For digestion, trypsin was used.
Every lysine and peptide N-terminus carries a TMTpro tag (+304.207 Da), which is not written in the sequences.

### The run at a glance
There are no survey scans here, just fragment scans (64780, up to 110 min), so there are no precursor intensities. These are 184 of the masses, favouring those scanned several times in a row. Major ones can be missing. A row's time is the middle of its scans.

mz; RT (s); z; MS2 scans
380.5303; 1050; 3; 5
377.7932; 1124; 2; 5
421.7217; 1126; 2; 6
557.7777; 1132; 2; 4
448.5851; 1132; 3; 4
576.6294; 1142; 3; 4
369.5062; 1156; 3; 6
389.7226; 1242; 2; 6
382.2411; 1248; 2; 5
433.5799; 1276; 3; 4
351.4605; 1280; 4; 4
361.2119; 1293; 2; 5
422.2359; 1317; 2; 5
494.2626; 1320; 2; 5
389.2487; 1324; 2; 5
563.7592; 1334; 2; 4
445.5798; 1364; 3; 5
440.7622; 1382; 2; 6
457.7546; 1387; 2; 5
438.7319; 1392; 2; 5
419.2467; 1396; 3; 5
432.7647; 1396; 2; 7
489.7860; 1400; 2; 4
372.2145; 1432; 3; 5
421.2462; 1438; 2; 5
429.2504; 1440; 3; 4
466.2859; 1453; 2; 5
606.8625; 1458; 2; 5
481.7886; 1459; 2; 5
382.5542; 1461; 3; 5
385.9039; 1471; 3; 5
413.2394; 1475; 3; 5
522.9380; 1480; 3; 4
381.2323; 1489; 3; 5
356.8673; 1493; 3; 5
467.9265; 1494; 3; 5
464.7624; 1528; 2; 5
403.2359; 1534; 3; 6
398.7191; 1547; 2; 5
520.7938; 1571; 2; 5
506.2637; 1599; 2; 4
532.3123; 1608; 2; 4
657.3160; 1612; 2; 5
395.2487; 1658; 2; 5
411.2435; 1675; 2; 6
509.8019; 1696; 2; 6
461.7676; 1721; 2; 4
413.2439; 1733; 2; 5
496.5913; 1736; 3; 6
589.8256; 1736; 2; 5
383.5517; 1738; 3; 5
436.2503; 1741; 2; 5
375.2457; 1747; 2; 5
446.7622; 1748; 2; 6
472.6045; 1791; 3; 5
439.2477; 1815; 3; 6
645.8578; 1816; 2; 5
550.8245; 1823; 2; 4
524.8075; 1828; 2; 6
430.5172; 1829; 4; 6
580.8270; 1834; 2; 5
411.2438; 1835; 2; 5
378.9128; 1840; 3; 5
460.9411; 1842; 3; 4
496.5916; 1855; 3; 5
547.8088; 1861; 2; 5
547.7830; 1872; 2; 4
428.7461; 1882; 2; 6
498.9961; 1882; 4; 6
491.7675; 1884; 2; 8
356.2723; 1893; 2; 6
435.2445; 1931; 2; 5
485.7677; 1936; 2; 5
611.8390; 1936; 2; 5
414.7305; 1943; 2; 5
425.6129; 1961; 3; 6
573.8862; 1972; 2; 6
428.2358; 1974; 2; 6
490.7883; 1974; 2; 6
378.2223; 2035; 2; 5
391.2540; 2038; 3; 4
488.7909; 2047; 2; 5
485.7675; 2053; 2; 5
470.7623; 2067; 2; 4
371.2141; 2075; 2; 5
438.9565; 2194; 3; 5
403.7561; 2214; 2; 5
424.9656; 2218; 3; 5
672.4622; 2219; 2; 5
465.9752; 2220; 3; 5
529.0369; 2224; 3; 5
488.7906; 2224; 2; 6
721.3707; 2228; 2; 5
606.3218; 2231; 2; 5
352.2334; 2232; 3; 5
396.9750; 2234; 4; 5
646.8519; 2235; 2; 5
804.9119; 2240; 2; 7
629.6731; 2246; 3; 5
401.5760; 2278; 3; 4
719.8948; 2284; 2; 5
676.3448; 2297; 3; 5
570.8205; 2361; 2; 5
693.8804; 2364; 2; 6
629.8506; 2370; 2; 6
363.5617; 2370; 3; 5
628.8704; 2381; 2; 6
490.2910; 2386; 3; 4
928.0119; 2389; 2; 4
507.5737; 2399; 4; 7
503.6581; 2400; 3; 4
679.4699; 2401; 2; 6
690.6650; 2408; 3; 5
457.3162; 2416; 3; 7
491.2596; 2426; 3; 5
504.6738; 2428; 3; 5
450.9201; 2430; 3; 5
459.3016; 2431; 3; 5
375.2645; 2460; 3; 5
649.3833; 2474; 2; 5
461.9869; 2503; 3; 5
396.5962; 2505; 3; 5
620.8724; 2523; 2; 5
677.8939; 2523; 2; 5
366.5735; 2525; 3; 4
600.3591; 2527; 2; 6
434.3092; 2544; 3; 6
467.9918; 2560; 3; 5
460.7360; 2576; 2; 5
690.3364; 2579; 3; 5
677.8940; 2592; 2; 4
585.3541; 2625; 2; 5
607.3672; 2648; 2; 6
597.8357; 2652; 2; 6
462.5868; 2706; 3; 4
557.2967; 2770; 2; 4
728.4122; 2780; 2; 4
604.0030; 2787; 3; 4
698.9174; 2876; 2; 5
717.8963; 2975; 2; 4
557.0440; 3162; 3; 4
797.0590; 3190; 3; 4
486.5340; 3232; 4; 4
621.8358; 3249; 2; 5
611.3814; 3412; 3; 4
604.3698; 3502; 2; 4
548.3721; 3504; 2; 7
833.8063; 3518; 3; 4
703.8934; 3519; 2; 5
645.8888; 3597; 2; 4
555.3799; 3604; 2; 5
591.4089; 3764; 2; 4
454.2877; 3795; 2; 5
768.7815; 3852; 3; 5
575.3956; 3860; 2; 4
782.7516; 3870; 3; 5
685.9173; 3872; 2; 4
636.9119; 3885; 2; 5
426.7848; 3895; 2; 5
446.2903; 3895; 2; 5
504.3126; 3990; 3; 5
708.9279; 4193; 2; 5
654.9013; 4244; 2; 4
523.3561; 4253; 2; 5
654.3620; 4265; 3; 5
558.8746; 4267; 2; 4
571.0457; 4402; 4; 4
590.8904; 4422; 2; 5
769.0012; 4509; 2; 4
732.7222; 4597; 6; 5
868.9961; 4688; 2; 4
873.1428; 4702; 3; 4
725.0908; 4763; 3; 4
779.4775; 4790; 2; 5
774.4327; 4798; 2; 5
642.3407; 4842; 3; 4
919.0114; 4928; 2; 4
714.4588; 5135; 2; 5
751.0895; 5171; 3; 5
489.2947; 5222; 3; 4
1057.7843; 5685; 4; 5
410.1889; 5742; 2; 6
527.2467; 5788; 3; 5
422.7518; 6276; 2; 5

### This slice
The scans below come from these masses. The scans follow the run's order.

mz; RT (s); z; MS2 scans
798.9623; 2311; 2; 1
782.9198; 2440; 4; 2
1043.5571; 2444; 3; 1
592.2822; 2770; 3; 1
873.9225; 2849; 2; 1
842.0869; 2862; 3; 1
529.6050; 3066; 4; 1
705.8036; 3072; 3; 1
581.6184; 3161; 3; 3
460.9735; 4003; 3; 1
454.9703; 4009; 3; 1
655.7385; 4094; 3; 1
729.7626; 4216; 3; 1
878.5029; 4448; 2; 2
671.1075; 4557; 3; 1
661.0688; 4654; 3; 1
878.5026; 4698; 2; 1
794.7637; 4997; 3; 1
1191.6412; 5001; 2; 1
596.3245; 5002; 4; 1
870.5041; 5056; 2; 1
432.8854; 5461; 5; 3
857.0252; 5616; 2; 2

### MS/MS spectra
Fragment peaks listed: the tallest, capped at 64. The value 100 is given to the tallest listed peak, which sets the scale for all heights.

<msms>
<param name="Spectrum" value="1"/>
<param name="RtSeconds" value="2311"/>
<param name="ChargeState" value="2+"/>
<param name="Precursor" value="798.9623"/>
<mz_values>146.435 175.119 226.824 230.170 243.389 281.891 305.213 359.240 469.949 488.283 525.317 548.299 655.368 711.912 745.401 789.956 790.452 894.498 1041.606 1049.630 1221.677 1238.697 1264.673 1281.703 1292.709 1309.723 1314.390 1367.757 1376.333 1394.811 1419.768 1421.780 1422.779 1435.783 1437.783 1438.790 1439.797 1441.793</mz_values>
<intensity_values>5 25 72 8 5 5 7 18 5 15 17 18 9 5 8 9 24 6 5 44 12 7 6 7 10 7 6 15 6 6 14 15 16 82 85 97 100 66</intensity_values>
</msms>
Top candidate: AGDKEEAIR
Confidence: confident
Lower-ranked matches: none close
Labelled peaks:
1049.630: y6
175.119: y1
790.452: precursor-17(2+)
548.299: b3
359.240: y3
525.317: y6(2+)
488.283: y4
1221.677: y8
1292.709: b7-17
655.368: b7(2+)
789.956: precursor-18(2+)
305.213: cleaved tag
1309.723: b7
1238.697: b6
711.912: b8(2+)

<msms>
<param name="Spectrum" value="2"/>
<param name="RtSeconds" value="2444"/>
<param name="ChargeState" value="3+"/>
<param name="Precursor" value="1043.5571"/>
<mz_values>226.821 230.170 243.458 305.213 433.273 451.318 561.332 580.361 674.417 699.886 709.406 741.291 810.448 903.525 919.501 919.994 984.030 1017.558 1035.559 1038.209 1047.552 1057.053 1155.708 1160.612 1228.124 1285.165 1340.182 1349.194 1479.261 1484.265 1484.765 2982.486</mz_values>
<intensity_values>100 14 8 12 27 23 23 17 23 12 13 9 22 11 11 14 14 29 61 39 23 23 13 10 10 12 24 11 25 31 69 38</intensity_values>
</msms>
Top candidate: QQITQNPQRPVNEQQPQTEEK
Confidence: confident
Lower-ranked matches: none close
Labelled peaks:
1035.559: y6
1017.558: b6
433.273: b1
1340.182: y20-17(2+)
674.417: b3
1047.552: b15(2+)
561.332: b2
451.318: y1
810.448: y4
580.361: y2
709.406: y3
305.213: cleaved tag
699.886: b9(2+)
919.501: b13(2+)
903.525: b5
1228.124: y18(2+)

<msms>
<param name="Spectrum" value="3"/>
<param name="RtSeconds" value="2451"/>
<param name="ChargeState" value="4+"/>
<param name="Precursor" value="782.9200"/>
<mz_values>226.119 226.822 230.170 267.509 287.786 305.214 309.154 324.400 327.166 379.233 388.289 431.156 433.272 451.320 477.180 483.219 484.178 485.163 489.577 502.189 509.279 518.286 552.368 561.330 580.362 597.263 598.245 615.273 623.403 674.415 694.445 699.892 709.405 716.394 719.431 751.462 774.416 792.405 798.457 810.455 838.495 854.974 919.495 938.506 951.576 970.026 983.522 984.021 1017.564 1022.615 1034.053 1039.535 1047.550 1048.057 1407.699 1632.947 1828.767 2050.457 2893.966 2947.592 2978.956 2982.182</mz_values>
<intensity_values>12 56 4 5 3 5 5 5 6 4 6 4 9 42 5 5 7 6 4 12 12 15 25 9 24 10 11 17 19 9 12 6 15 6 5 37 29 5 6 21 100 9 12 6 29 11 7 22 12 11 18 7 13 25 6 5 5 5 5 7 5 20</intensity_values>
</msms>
The same neutral mass as scan 2, in a different charge state and at about the same time. Shared peaks include that scan's b6, b9(2+), b13(2+), b15(2+), y1, y2, y3 and y4.
Top candidate: QQITQNPQRPVNEQQPQTEEK
Confidence: confident
Lower-ranked matches: none close
Labelled peaks:
451.320: y1
1048.057: b15(2+)+i
580.362: y2
810.455: y4
709.405: y3
518.286: y6(2+)
1047.550: b15(2+)
919.495: b13(2+)
509.279: y6-18(2+)
1017.564: b6
674.415: b3
561.330: b2
854.974: b12(2+)
433.272: b1
983.522: b14(2+)
327.166: internal PQT
699.892: b9(2+)
938.506: y5
305.214: cleaved tag
483.219: internal EQQP
309.154: internal PQT-18

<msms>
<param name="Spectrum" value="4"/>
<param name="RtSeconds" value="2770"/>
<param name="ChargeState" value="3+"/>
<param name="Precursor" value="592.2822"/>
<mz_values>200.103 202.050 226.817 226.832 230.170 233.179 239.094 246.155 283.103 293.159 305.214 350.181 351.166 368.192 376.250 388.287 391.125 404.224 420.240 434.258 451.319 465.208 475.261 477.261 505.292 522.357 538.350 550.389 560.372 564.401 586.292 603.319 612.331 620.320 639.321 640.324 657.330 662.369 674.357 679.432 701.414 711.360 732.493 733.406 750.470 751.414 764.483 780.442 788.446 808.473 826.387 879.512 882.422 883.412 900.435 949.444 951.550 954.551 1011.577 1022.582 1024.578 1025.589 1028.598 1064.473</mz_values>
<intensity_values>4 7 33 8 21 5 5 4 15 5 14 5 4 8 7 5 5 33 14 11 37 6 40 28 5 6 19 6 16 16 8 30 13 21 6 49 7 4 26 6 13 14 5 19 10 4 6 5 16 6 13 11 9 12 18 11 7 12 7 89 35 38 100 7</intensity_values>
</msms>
Top candidate: DGYADGW(+31.99)AQAGTAR
Confidence: probable
Lower-ranked matches: none close
Labelled peaks:
640.324: b3
475.261: y5
404.224: y4
603.319: y6
477.261: b2
674.357: y7
305.214: cleaved tag
711.360: b4
420.240: b1
826.387: b5
612.331: a3
883.412: b6
949.444: y9
586.292: y6-17
1064.473: y10
657.330: y7-17
391.125: internal DGW(+31.99)
293.159: y6-18(2+)
246.155: y2

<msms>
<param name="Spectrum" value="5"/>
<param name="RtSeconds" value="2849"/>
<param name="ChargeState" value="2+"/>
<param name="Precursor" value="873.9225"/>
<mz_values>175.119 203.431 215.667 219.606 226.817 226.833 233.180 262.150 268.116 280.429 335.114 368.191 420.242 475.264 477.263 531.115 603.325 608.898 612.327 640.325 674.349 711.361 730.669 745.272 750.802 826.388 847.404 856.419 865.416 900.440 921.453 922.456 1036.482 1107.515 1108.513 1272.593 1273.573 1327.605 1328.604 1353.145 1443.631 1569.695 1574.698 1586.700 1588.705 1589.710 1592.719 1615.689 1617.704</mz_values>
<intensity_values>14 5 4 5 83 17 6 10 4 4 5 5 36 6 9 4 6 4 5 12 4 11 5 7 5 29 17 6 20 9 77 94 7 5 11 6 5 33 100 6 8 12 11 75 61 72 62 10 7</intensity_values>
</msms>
Relative to scan 4, the neutral mass is about 27.99 Da lighter. Recurring here: that scan's b1, b2, b3, b4, b5, y5, y6 and y7. Moved by the same mass: scan 4's y9 to 921.453, y10 to 1036.482.
Top candidate: DGYADGW(+3.99)AQAGTAR
Confidence: probable
Lower-ranked matches: none close
Labelled peaks:
921.453: y9
420.242: b1
1327.605: y13
826.388: b5
865.416: precursor-17(2+)
847.404: y8-17
175.119: y1
640.325: b3
711.361: b4
477.263: b2
1036.482: y10
1272.593: b9
475.264: y5
603.325: y6
612.327: a3
1107.515: y11
674.349: y7

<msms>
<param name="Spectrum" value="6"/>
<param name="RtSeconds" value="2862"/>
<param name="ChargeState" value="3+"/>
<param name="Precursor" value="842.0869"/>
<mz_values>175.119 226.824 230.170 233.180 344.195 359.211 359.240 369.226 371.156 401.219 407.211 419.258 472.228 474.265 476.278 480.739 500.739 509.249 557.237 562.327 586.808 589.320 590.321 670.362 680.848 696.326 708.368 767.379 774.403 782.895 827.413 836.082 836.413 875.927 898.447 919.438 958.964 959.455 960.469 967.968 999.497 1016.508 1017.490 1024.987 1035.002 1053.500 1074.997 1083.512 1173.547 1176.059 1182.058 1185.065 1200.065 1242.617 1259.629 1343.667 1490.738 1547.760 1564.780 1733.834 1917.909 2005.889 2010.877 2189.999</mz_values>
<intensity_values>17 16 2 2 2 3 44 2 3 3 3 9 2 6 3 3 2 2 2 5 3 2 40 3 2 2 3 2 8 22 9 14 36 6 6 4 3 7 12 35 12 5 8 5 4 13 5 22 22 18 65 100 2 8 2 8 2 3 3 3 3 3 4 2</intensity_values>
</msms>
Top candidate: NGNPSGEGFTSGVTNNGRDALR
Confidence: confident
Lower-ranked matches: none close
Labelled peaks:
359.240: y3
590.321: b3
836.413: precursor-17(3+)
967.968: y19(2+)
1083.512: b19(2+)
782.895: y15(2+)
175.119: y1
836.082: precursor-18(3+)
1053.500: y21(2+)
960.469: b7
419.258: b1
1242.617: y12-17
1017.490: b8
774.403: b5
1343.667: y13-17
959.455: y19-17(2+)
474.265: y4
898.447: y8-17
875.927: y17(2+)
562.327: a3
1024.987: y20(2+)
1074.997: b19-17(2+)
919.438: y18(2+)
371.156: internal PSGE
476.278: b2
1547.760: y15-17
958.964: y19-18(2+)
586.808: y11(2+)
401.219: y7(2+)
670.362: y6-17
1917.909: y19-17
1564.780: y15
680.848: y13(2+)
344.195: y6(2+)

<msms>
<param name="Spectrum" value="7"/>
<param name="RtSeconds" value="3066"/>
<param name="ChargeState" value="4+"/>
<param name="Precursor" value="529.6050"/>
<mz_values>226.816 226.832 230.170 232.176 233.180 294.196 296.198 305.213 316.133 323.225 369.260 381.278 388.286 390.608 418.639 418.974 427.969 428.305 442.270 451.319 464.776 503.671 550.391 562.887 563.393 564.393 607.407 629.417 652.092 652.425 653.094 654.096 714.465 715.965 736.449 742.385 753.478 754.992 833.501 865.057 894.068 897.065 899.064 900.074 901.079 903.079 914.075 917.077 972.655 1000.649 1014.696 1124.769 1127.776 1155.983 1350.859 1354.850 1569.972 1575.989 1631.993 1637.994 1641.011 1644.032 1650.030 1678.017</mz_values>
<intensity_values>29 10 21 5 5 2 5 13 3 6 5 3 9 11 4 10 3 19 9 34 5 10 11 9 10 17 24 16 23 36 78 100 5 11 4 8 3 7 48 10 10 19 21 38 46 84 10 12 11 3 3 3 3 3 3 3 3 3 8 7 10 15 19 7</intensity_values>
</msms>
Top candidate: KKLPEGVK
Confidence: confident
Lower-ranked matches: none close
Labelled peaks:
833.501: y5
451.319: y1
607.407: y3
428.305: b3(3+)
305.213: cleaved tag
390.608: b2(3+)
550.391: y2
503.671: b5(3+)
754.992: b5(2+)
369.260: b1(2+)
736.449: y4

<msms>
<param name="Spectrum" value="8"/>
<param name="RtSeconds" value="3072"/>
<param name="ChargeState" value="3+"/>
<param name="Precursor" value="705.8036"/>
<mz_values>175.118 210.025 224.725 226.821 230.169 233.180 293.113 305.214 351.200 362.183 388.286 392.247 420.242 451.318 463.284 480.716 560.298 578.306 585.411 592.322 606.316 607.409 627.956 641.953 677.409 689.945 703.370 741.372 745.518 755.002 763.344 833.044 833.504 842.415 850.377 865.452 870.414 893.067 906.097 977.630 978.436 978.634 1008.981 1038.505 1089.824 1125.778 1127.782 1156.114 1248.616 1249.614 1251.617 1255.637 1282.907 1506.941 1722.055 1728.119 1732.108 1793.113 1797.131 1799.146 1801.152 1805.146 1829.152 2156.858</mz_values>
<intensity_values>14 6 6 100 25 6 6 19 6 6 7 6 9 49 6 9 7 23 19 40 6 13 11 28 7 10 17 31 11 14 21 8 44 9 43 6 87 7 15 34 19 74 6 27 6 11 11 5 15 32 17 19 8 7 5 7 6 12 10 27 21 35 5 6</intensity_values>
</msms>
The same neutral mass as scan 7, in a different charge state and at about the same time. Shared peaks include that scan's b5(2+), y1, y3 and y5.
Top candidate: KKLPEGVK
Confidence: probable
Lower-ranked matches: none close
Labelled peaks:
451.318: y1
833.504: y5
641.953: b3(2+)
305.214: cleaved tag
585.411: b2(2+)
755.002: b5(2+)
607.409: y3
689.945: y7(2+)
1282.907: b3
833.044: b7(2+)

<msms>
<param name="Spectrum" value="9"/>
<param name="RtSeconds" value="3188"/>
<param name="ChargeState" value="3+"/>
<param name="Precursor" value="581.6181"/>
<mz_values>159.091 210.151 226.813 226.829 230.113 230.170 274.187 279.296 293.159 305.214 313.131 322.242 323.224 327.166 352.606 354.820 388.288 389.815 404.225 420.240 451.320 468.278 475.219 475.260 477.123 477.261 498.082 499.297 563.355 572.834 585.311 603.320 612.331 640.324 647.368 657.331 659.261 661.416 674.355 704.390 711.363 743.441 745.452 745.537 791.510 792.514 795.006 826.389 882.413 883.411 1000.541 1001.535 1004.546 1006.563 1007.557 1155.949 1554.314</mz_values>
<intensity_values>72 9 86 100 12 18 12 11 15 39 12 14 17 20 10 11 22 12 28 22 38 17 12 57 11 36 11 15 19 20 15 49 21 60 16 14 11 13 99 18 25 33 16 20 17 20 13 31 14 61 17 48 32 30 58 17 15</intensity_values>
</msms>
Compared with scan 5, this peptide measures about 4.00 Da lighter. Shared peaks include that scan's b1, b2, b3, b4, b5, y5, y6 and y7.
Top candidate: DGYADGWAQAGTAR
Confidence: confident
Lower-ranked matches: none close
Labelled peaks:
674.355: y7
159.091: W immonium
883.411: b6
640.324: b3
475.260: y5
603.320: y6
305.214: cleaved tag
477.261: b2
826.389: b5
404.225: y4
711.363: b4
420.240: b1
612.331: a3
293.159: y6-18(2+)
585.311: y6-18
657.331: y7-17
230.113: internal AGT

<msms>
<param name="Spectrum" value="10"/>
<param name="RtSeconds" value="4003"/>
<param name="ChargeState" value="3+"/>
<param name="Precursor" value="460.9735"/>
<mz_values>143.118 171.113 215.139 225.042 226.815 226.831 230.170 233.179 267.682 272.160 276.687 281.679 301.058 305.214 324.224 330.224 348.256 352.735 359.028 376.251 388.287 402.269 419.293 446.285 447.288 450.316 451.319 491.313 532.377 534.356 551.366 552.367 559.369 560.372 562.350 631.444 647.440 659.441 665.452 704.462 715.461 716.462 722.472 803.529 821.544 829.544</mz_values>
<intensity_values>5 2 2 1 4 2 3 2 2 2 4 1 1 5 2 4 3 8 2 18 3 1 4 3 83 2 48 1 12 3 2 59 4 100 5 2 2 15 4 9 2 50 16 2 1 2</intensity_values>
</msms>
Top candidate: AAIVGLTK
Confidence: confident
Lower-ranked matches: none close
Labelled peaks:
560.372: b3
447.288: b2
552.367: y2
716.462: b5
451.319: y1
376.251: b1
722.472: y4
659.441: b4
532.377: a3
704.462: y4-18
352.735: y4-18(2+)
305.214: cleaved tag
143.118: internal GL-28
419.293: a2
665.452: y3
276.687: y2(2+)
534.356: y2-18
348.256: a1
272.160: internal GLT
647.440: y3-18
324.224: y3-18(2+)
829.544: b6
631.444: a4
171.113: internal GL
267.682: y2-18(2+)
215.139: internal LT
803.529: y5-18
821.544: y5
402.269: y5-18(2+)

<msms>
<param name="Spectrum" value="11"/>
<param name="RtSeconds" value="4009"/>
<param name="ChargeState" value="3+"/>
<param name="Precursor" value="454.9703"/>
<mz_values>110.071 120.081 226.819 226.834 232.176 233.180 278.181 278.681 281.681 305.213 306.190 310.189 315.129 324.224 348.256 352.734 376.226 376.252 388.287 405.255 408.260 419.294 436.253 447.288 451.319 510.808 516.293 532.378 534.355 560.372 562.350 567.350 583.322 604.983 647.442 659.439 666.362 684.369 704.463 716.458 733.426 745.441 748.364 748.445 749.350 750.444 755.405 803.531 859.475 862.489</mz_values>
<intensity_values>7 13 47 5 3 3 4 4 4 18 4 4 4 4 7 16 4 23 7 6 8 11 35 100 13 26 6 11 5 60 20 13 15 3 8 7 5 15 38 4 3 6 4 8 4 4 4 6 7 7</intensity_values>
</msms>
Compared with scan 10, the neutral mass is about 18.01 Da lighter. Shared peaks include scan 10's b1, b2, b3, b4, b5 and y1. Moved by the same mass: scan 10's y2 to 534.355, y3 to 647.442, y4 to 704.463, y5 to 803.531.
Top candidate: AAIVGLT(-18.01)K
Confidence: probable
Lower-ranked matches: none close
Labelled peaks:
447.288: b2
560.372: b3
704.463: y4
376.252: b1
305.213: cleaved tag
352.734: y4(2+)
451.319: y1
419.294: a2
532.378: a3
647.442: y3
659.439: b4
348.256: a1
803.531: y5
534.355: y2
716.458: b5
324.224: y3(2+)

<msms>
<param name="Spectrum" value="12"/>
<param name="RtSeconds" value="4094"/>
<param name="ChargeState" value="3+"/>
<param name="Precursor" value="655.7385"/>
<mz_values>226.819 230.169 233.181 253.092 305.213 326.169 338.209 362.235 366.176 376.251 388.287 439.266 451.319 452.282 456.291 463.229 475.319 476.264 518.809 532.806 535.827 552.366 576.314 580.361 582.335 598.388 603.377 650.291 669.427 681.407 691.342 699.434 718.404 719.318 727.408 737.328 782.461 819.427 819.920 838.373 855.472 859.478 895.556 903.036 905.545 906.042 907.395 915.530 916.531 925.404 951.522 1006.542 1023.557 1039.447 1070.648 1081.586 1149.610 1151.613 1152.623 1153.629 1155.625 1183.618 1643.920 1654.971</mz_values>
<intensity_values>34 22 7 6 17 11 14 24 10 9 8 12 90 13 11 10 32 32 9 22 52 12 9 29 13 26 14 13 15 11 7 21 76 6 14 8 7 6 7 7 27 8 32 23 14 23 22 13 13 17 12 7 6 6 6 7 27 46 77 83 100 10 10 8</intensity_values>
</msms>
Top candidate: AFKDPVFTK
Confidence: confident
Lower-ranked matches: none close
Labelled peaks:
451.319: y1
535.827: b4(2+)
895.556: y5
699.434: y3
305.213: cleaved tag
552.366: y2
376.251: b1
1070.648: b4
Looks chimeric with: GLQDPMPIDHIDAETTEK (4+), giving b2 475.319, y2 580.361, b3 603.377, y3 681.407, b4 718.404, y4 782.461

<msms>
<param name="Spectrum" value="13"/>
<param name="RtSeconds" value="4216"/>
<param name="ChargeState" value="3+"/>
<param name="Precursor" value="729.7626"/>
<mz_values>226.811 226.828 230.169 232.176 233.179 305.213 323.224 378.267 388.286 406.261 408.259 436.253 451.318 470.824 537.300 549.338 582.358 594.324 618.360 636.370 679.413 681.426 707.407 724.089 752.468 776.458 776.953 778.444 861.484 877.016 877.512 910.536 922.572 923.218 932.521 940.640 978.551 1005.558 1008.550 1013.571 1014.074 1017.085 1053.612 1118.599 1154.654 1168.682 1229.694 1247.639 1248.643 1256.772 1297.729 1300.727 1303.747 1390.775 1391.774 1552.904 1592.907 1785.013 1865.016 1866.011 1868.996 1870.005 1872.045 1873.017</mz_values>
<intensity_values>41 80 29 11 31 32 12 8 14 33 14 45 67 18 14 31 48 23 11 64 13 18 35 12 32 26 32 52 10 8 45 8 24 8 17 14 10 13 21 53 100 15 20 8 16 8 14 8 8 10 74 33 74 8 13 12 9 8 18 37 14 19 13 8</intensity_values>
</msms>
Top candidate: MLSPQAWEGKK
Confidence: confident
Lower-ranked matches: none close
Labelled peaks:
451.318: y1
636.370: b3
436.253: b1
776.953: y8(2+)+i
305.213: cleaved tag
549.338: b2
776.458: y8(2+)
470.824: y3(2+)
932.521: b6
940.640: y3
408.259: a1
724.089: precursor-17(3+)
618.360: b3-18
861.484: b5
1248.643: b8+i
1247.639: b8
1118.599: b7

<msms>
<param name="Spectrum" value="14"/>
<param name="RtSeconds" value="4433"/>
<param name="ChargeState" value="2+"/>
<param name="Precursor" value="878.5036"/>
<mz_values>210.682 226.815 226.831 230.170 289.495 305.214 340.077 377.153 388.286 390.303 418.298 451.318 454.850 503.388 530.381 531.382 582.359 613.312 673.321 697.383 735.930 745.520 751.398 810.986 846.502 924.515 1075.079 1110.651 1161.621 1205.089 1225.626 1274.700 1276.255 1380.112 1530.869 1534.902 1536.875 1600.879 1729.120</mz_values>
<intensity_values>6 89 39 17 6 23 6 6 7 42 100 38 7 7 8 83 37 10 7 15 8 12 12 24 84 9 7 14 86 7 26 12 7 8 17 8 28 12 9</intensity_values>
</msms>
Top candidate: ILPGM(+15.99)NLDMK
Confidence: confident
Lower-ranked matches: none close
Labelled peaks:
418.298: b1
1161.621: y8-64
846.502: precursor-64(2+)
531.382: b2
390.303: a1
451.318: y1
582.359: y2
1225.626: y8
305.214: cleaved tag
697.383: y3
1110.651: b8-64
1274.700: y9-64
613.312: y8(2+)
924.515: y5
503.388: a2

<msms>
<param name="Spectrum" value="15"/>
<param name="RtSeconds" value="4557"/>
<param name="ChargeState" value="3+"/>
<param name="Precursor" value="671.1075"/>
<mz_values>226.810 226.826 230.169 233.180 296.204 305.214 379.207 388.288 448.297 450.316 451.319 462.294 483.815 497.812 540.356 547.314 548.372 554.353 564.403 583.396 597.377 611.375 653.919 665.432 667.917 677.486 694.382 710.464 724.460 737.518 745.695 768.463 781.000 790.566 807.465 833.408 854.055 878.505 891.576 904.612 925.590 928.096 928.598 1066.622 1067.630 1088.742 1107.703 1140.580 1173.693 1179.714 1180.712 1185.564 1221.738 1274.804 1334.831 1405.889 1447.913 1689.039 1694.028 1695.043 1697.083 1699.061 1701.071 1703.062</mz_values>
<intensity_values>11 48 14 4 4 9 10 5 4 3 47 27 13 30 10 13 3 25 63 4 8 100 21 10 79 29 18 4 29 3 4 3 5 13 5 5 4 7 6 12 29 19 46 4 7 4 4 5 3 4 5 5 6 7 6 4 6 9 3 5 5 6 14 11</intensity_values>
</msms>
Top candidate: KGEAINLILK
Confidence: confident
Lower-ranked matches: none close
Labelled peaks:
611.375: b6(2+)
667.917: b7(2+)
564.403: y2
451.319: y1
497.812: b4(2+)
677.486: y3
724.460: b8(2+)
462.294: b3(2+)
554.353: b5(2+)
790.566: y4
904.612: y5
665.432: precursor-17(3+)
305.214: cleaved tag
1274.804: y9
1334.831: b7
1221.738: b6
1447.913: b8
781.000: b9(2+)
1107.703: b5
1088.742: y7
737.518: b1

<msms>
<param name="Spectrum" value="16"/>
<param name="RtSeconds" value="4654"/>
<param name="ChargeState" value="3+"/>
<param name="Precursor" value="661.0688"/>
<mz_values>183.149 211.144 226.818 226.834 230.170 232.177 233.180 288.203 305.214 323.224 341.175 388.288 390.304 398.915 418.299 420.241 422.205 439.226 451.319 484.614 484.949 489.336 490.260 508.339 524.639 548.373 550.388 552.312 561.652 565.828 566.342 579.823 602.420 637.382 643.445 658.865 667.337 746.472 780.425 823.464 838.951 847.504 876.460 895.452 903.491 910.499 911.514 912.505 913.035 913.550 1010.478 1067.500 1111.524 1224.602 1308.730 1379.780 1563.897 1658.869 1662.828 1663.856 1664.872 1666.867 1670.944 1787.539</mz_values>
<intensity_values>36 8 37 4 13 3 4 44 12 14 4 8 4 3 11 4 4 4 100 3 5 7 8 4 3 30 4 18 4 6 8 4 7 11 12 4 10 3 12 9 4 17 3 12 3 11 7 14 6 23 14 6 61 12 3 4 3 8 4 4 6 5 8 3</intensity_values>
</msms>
Top candidate: LALASALKDSDLR
Confidence: confident
Lower-ranked matches: none close
Labelled peaks:
288.203: y2
847.504: b11(2+)
305.214: cleaved tag
418.299: b1
490.260: y4
602.420: b3
489.336: b2
1379.780: y10
390.304: a1
746.472: b9(2+)
1563.897: y12
1308.730: y9

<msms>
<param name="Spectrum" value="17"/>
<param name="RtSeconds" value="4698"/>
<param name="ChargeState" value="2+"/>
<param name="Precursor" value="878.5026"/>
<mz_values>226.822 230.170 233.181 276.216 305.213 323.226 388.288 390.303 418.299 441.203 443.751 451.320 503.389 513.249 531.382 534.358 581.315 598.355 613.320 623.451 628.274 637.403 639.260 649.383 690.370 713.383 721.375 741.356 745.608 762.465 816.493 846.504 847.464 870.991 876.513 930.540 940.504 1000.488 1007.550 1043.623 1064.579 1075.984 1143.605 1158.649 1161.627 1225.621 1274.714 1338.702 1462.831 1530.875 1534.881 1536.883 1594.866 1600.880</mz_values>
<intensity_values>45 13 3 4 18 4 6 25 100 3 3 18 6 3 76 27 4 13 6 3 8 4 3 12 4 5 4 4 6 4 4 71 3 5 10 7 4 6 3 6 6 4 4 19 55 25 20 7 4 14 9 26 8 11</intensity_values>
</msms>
Same precursor as scan 14, but 4 min later. A modification may sit on another residue here, which would move the fragments between the two sites. Shared peaks include that scan's b1, b2, y1, y8 and y8(2+).
Top candidate: ILPGMNLDM(+15.99)K
Confidence: confident
Lower-ranked matches: none close
Labelled peaks:
418.299: b1
531.382: b2
846.504: precursor-64(2+)
1161.627: y8-64
534.358: y2-64
390.303: a1
1225.621: y8
1274.714: y9-64
1158.649: b8
305.213: cleaved tag
451.320: y1
598.355: y2
649.383: y3-64
876.513: y5-64
628.274: internal PGMNLD
1338.702: y9
930.540: b6
613.320: y8(2+)
503.389: a2
1043.623: b7
713.383: y3
940.504: y5
762.465: y4-64
816.493: b5
581.315: y8-64(2+)
513.249: internal PGMNL
1007.550: y6-64

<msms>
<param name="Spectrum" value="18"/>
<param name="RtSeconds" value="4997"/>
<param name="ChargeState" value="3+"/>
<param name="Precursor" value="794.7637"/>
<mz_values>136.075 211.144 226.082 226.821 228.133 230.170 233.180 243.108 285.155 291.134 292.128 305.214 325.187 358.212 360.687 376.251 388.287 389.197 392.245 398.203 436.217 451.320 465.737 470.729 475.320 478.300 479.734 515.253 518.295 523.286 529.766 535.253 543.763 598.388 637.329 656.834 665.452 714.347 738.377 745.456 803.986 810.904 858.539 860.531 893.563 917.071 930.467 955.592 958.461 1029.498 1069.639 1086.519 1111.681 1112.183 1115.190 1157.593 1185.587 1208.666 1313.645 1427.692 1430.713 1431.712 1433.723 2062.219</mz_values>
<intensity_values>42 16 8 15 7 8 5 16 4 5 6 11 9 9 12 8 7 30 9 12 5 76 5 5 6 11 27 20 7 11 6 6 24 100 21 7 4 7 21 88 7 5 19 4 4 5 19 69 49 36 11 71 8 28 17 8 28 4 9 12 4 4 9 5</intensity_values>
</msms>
Top candidate: SMNTGYAGVQNPLFFK
Confidence: confident
Lower-ranked matches: none close
Labelled peaks:
598.388: y2
745.456: y3
451.320: y1
1086.519: b8
955.592: y5
958.461: b6
136.075: Y immonium
1029.498: b7
1185.587: b9
738.377: b4
637.329: b3
858.539: y4
930.467: a6
243.108: internal QN
211.144: internal PL
1427.692: b11
523.286: b2
305.214: cleaved tag
478.300: y5(2+)
1069.639: y6
1313.645: b10
358.212: internal PLF
392.245: b1
325.187: internal NPL
1157.593: a9
228.133: internal VQ
292.128: internal GYA
285.155: internal GVQ

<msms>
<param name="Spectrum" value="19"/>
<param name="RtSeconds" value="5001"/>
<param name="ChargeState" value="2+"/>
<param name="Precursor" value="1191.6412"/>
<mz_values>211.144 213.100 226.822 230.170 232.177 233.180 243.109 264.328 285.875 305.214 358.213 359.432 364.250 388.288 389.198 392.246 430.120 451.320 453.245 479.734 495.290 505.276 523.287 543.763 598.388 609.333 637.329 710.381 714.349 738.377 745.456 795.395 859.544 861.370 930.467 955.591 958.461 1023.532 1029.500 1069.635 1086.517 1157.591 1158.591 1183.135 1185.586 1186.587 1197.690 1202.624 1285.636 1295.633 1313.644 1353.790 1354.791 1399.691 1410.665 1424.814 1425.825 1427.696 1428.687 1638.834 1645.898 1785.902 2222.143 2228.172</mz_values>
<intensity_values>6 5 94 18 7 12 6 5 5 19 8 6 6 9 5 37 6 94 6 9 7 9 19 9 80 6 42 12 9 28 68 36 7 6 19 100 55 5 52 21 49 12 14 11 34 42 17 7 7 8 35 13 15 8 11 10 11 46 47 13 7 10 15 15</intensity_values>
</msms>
The same neutral mass as scan 18, at another charge and at about the same time. Recurring here: scan 18's b9, b10, b11, y1, y2, y3, y5 and y6.
Top candidate: SMNTGYAGVQNPLFFK
Confidence: confident
Lower-ranked matches: none close
Labelled peaks:
955.591: y5
451.320: y1
598.388: y2
745.456: y3
958.461: b6
1029.500: b7
1086.517: b8
1427.696: b11
637.329: b3
1186.587: b9+i
392.246: b1
795.395: b5
1313.644: b10
1185.586: b9
738.377: b4
1069.635: y6
930.467: a6
523.287: b2
305.214: cleaved tag
1197.690: y7
1354.791: y9+i
1158.591: a9+i
1353.790: y9
1157.591: a9
710.381: a4
1410.665: b11-17
1425.825: y10+i
1183.135: precursor-17(2+)
1424.814: y10
505.276: b2-18
1399.691: a11
358.213: internal PLF
1295.633: b10-18
495.290: a2
243.109: internal QN
364.250: a1
453.245: internal QNPL
211.144: internal PL
609.333: a3

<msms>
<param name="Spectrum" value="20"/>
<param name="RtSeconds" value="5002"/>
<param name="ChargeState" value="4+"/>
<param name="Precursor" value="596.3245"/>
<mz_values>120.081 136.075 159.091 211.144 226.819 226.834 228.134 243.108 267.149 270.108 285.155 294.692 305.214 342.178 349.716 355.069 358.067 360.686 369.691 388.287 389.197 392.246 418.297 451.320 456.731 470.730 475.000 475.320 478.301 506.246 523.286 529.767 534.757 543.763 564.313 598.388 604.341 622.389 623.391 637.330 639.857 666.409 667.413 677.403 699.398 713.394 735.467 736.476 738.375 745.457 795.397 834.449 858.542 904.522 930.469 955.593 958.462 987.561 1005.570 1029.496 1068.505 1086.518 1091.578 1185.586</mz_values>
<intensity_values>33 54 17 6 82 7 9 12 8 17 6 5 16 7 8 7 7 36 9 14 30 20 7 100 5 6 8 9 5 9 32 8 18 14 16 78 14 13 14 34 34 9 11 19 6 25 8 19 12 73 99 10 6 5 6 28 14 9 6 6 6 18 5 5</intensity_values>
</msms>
Same neutral mass as scan 18, at another charge and at about the same time. The peaks in common include that scan's b8, b9, y1, y2, y3, y4, y5 and y5(2+).
Top candidate: SMNTGYAGVQNPLFFK
Confidence: confident
Lower-ranked matches: none close
Labelled peaks:
451.320: y1
795.397: b5
598.388: y2
745.457: y3
136.075: Y immonium
637.330: b3
120.081: F immonium
523.286: b2
955.593: y5
392.246: b1
1086.518: b8
305.214: cleaved tag
958.462: b6
738.375: b4
243.108: internal QN
228.134: internal VQ
342.178: internal VQN
285.155: internal GVQ
858.542: y4
1068.505: b8-18
930.469: a6
211.144: internal PL
1029.496: b7
1185.586: b9
478.301: y5(2+)

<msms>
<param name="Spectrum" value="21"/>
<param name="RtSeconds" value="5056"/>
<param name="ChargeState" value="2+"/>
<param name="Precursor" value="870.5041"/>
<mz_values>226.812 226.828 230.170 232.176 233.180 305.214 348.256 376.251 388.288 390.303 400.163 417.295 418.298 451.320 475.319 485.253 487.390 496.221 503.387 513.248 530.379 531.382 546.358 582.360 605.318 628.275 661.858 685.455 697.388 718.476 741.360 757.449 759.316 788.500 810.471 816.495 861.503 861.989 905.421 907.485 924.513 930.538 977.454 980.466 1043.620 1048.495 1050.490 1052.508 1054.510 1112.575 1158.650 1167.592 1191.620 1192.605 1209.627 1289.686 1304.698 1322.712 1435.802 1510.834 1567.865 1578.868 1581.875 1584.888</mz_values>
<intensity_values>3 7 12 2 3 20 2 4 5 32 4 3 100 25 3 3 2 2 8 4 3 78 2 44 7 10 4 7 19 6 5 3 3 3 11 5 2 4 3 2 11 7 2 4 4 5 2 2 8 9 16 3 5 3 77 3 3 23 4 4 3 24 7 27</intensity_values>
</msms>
Against scan 17, this peptide measures about 16.00 Da lighter. Recurring here: scan 17's b1, b2, b5, b6, b7, b8 and y1. Shifted by that mass, divided by the ion's charge: that scan's y2 to 582.360, y3 to 697.388, y5 to 924.513, y8 to 1209.627, y8(2+) to 605.318.
Top candidate: ILPGMNLDMK
Confidence: confident
Lower-ranked matches: none close
Labelled peaks:
418.298: b1
531.382: b2
1209.627: y8
582.360: y2
390.303: a1
451.320: y1
1322.712: y9
305.214: cleaved tag
697.388: y3
1158.650: b8
924.513: y5
810.471: y4
628.275: internal PGMNLD
1112.575: y7
503.387: a2
930.538: b6
685.455: b4
605.318: y8(2+)
816.495: b5
1191.620: y8-18
661.858: y9(2+)
513.248: internal PGMNL
400.163: internal PGMN
861.989: precursor-17(2+)
1043.620: b7
1192.605: y8-17
1289.686: b9
788.500: a5
1304.698: y9-18
907.485: y5-17
861.503: precursor-18(2+)

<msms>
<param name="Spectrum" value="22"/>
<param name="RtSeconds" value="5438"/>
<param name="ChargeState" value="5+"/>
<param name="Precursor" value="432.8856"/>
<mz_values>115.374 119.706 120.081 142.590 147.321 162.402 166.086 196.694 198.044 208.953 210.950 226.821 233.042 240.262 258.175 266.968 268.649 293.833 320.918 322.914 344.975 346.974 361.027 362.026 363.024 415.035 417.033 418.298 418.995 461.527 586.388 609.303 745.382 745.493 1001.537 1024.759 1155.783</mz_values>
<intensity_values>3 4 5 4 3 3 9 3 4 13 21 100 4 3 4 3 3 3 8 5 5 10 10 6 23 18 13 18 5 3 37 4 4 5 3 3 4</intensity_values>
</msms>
Top candidate: none found

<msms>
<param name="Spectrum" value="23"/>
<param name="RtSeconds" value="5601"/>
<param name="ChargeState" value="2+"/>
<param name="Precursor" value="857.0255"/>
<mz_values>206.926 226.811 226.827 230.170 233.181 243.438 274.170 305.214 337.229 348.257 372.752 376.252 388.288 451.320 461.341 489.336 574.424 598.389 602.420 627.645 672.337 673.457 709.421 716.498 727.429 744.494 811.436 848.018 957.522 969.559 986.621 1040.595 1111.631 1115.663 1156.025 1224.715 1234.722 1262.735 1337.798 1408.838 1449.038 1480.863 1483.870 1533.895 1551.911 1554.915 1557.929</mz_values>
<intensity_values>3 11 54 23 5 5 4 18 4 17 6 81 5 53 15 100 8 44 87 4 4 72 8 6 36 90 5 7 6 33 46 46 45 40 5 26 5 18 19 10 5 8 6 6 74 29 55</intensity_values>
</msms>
Top candidate: ALLAALEEFK
Confidence: confident
Lower-ranked matches: none close
Labelled peaks:
489.336: b2
744.494: b5
602.420: b3
376.252: b1
673.457: b4
451.320: y1
986.621: b7
1040.595: y6
1111.631: y7
598.389: y2
1115.663: b8
727.429: y3
969.559: y5
1224.715: y8
1337.798: y9
305.214: cleaved tag
1262.735: b9
348.257: a1
461.341: a2
709.421: y3-18
574.424: a3
848.018: precursor-18(2+)
716.498: a5

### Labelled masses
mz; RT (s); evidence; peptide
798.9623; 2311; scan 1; AGDKEEAIR
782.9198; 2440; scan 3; QQITQNPQRPVNEQQPQTEEK
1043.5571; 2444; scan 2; QQITQNPQRPVNEQQPQTEEK
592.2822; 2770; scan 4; DGYADGW(+31.99)AQAGTAR
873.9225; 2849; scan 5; DGYADGW(+3.99)AQAGTAR
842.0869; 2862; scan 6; NGNPSGEGFTSGVTNNGRDALR
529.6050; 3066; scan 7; KKLPEGVK
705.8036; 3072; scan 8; KKLPEGVK
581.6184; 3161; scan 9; DGYADGWAQAGTAR
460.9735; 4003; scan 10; AAIVGLTK
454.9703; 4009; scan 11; AAIVGLT(-18.01)K
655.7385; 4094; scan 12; AFKDPVFTK
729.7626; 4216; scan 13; MLSPQAWEGKK
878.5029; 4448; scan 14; ILPGM(+15.99)NLDMK
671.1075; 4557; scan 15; KGEAINLILK
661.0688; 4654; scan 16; LALASALKDSDLR
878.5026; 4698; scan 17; ILPGMNLDM(+15.99)K
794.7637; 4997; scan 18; SMNTGYAGVQNPLFFK
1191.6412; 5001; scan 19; SMNTGYAGVQNPLFFK
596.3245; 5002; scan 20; SMNTGYAGVQNPLFFK
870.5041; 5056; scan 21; ILPGMNLDMK
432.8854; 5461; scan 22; no label
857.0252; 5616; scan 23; ALLAALEEFK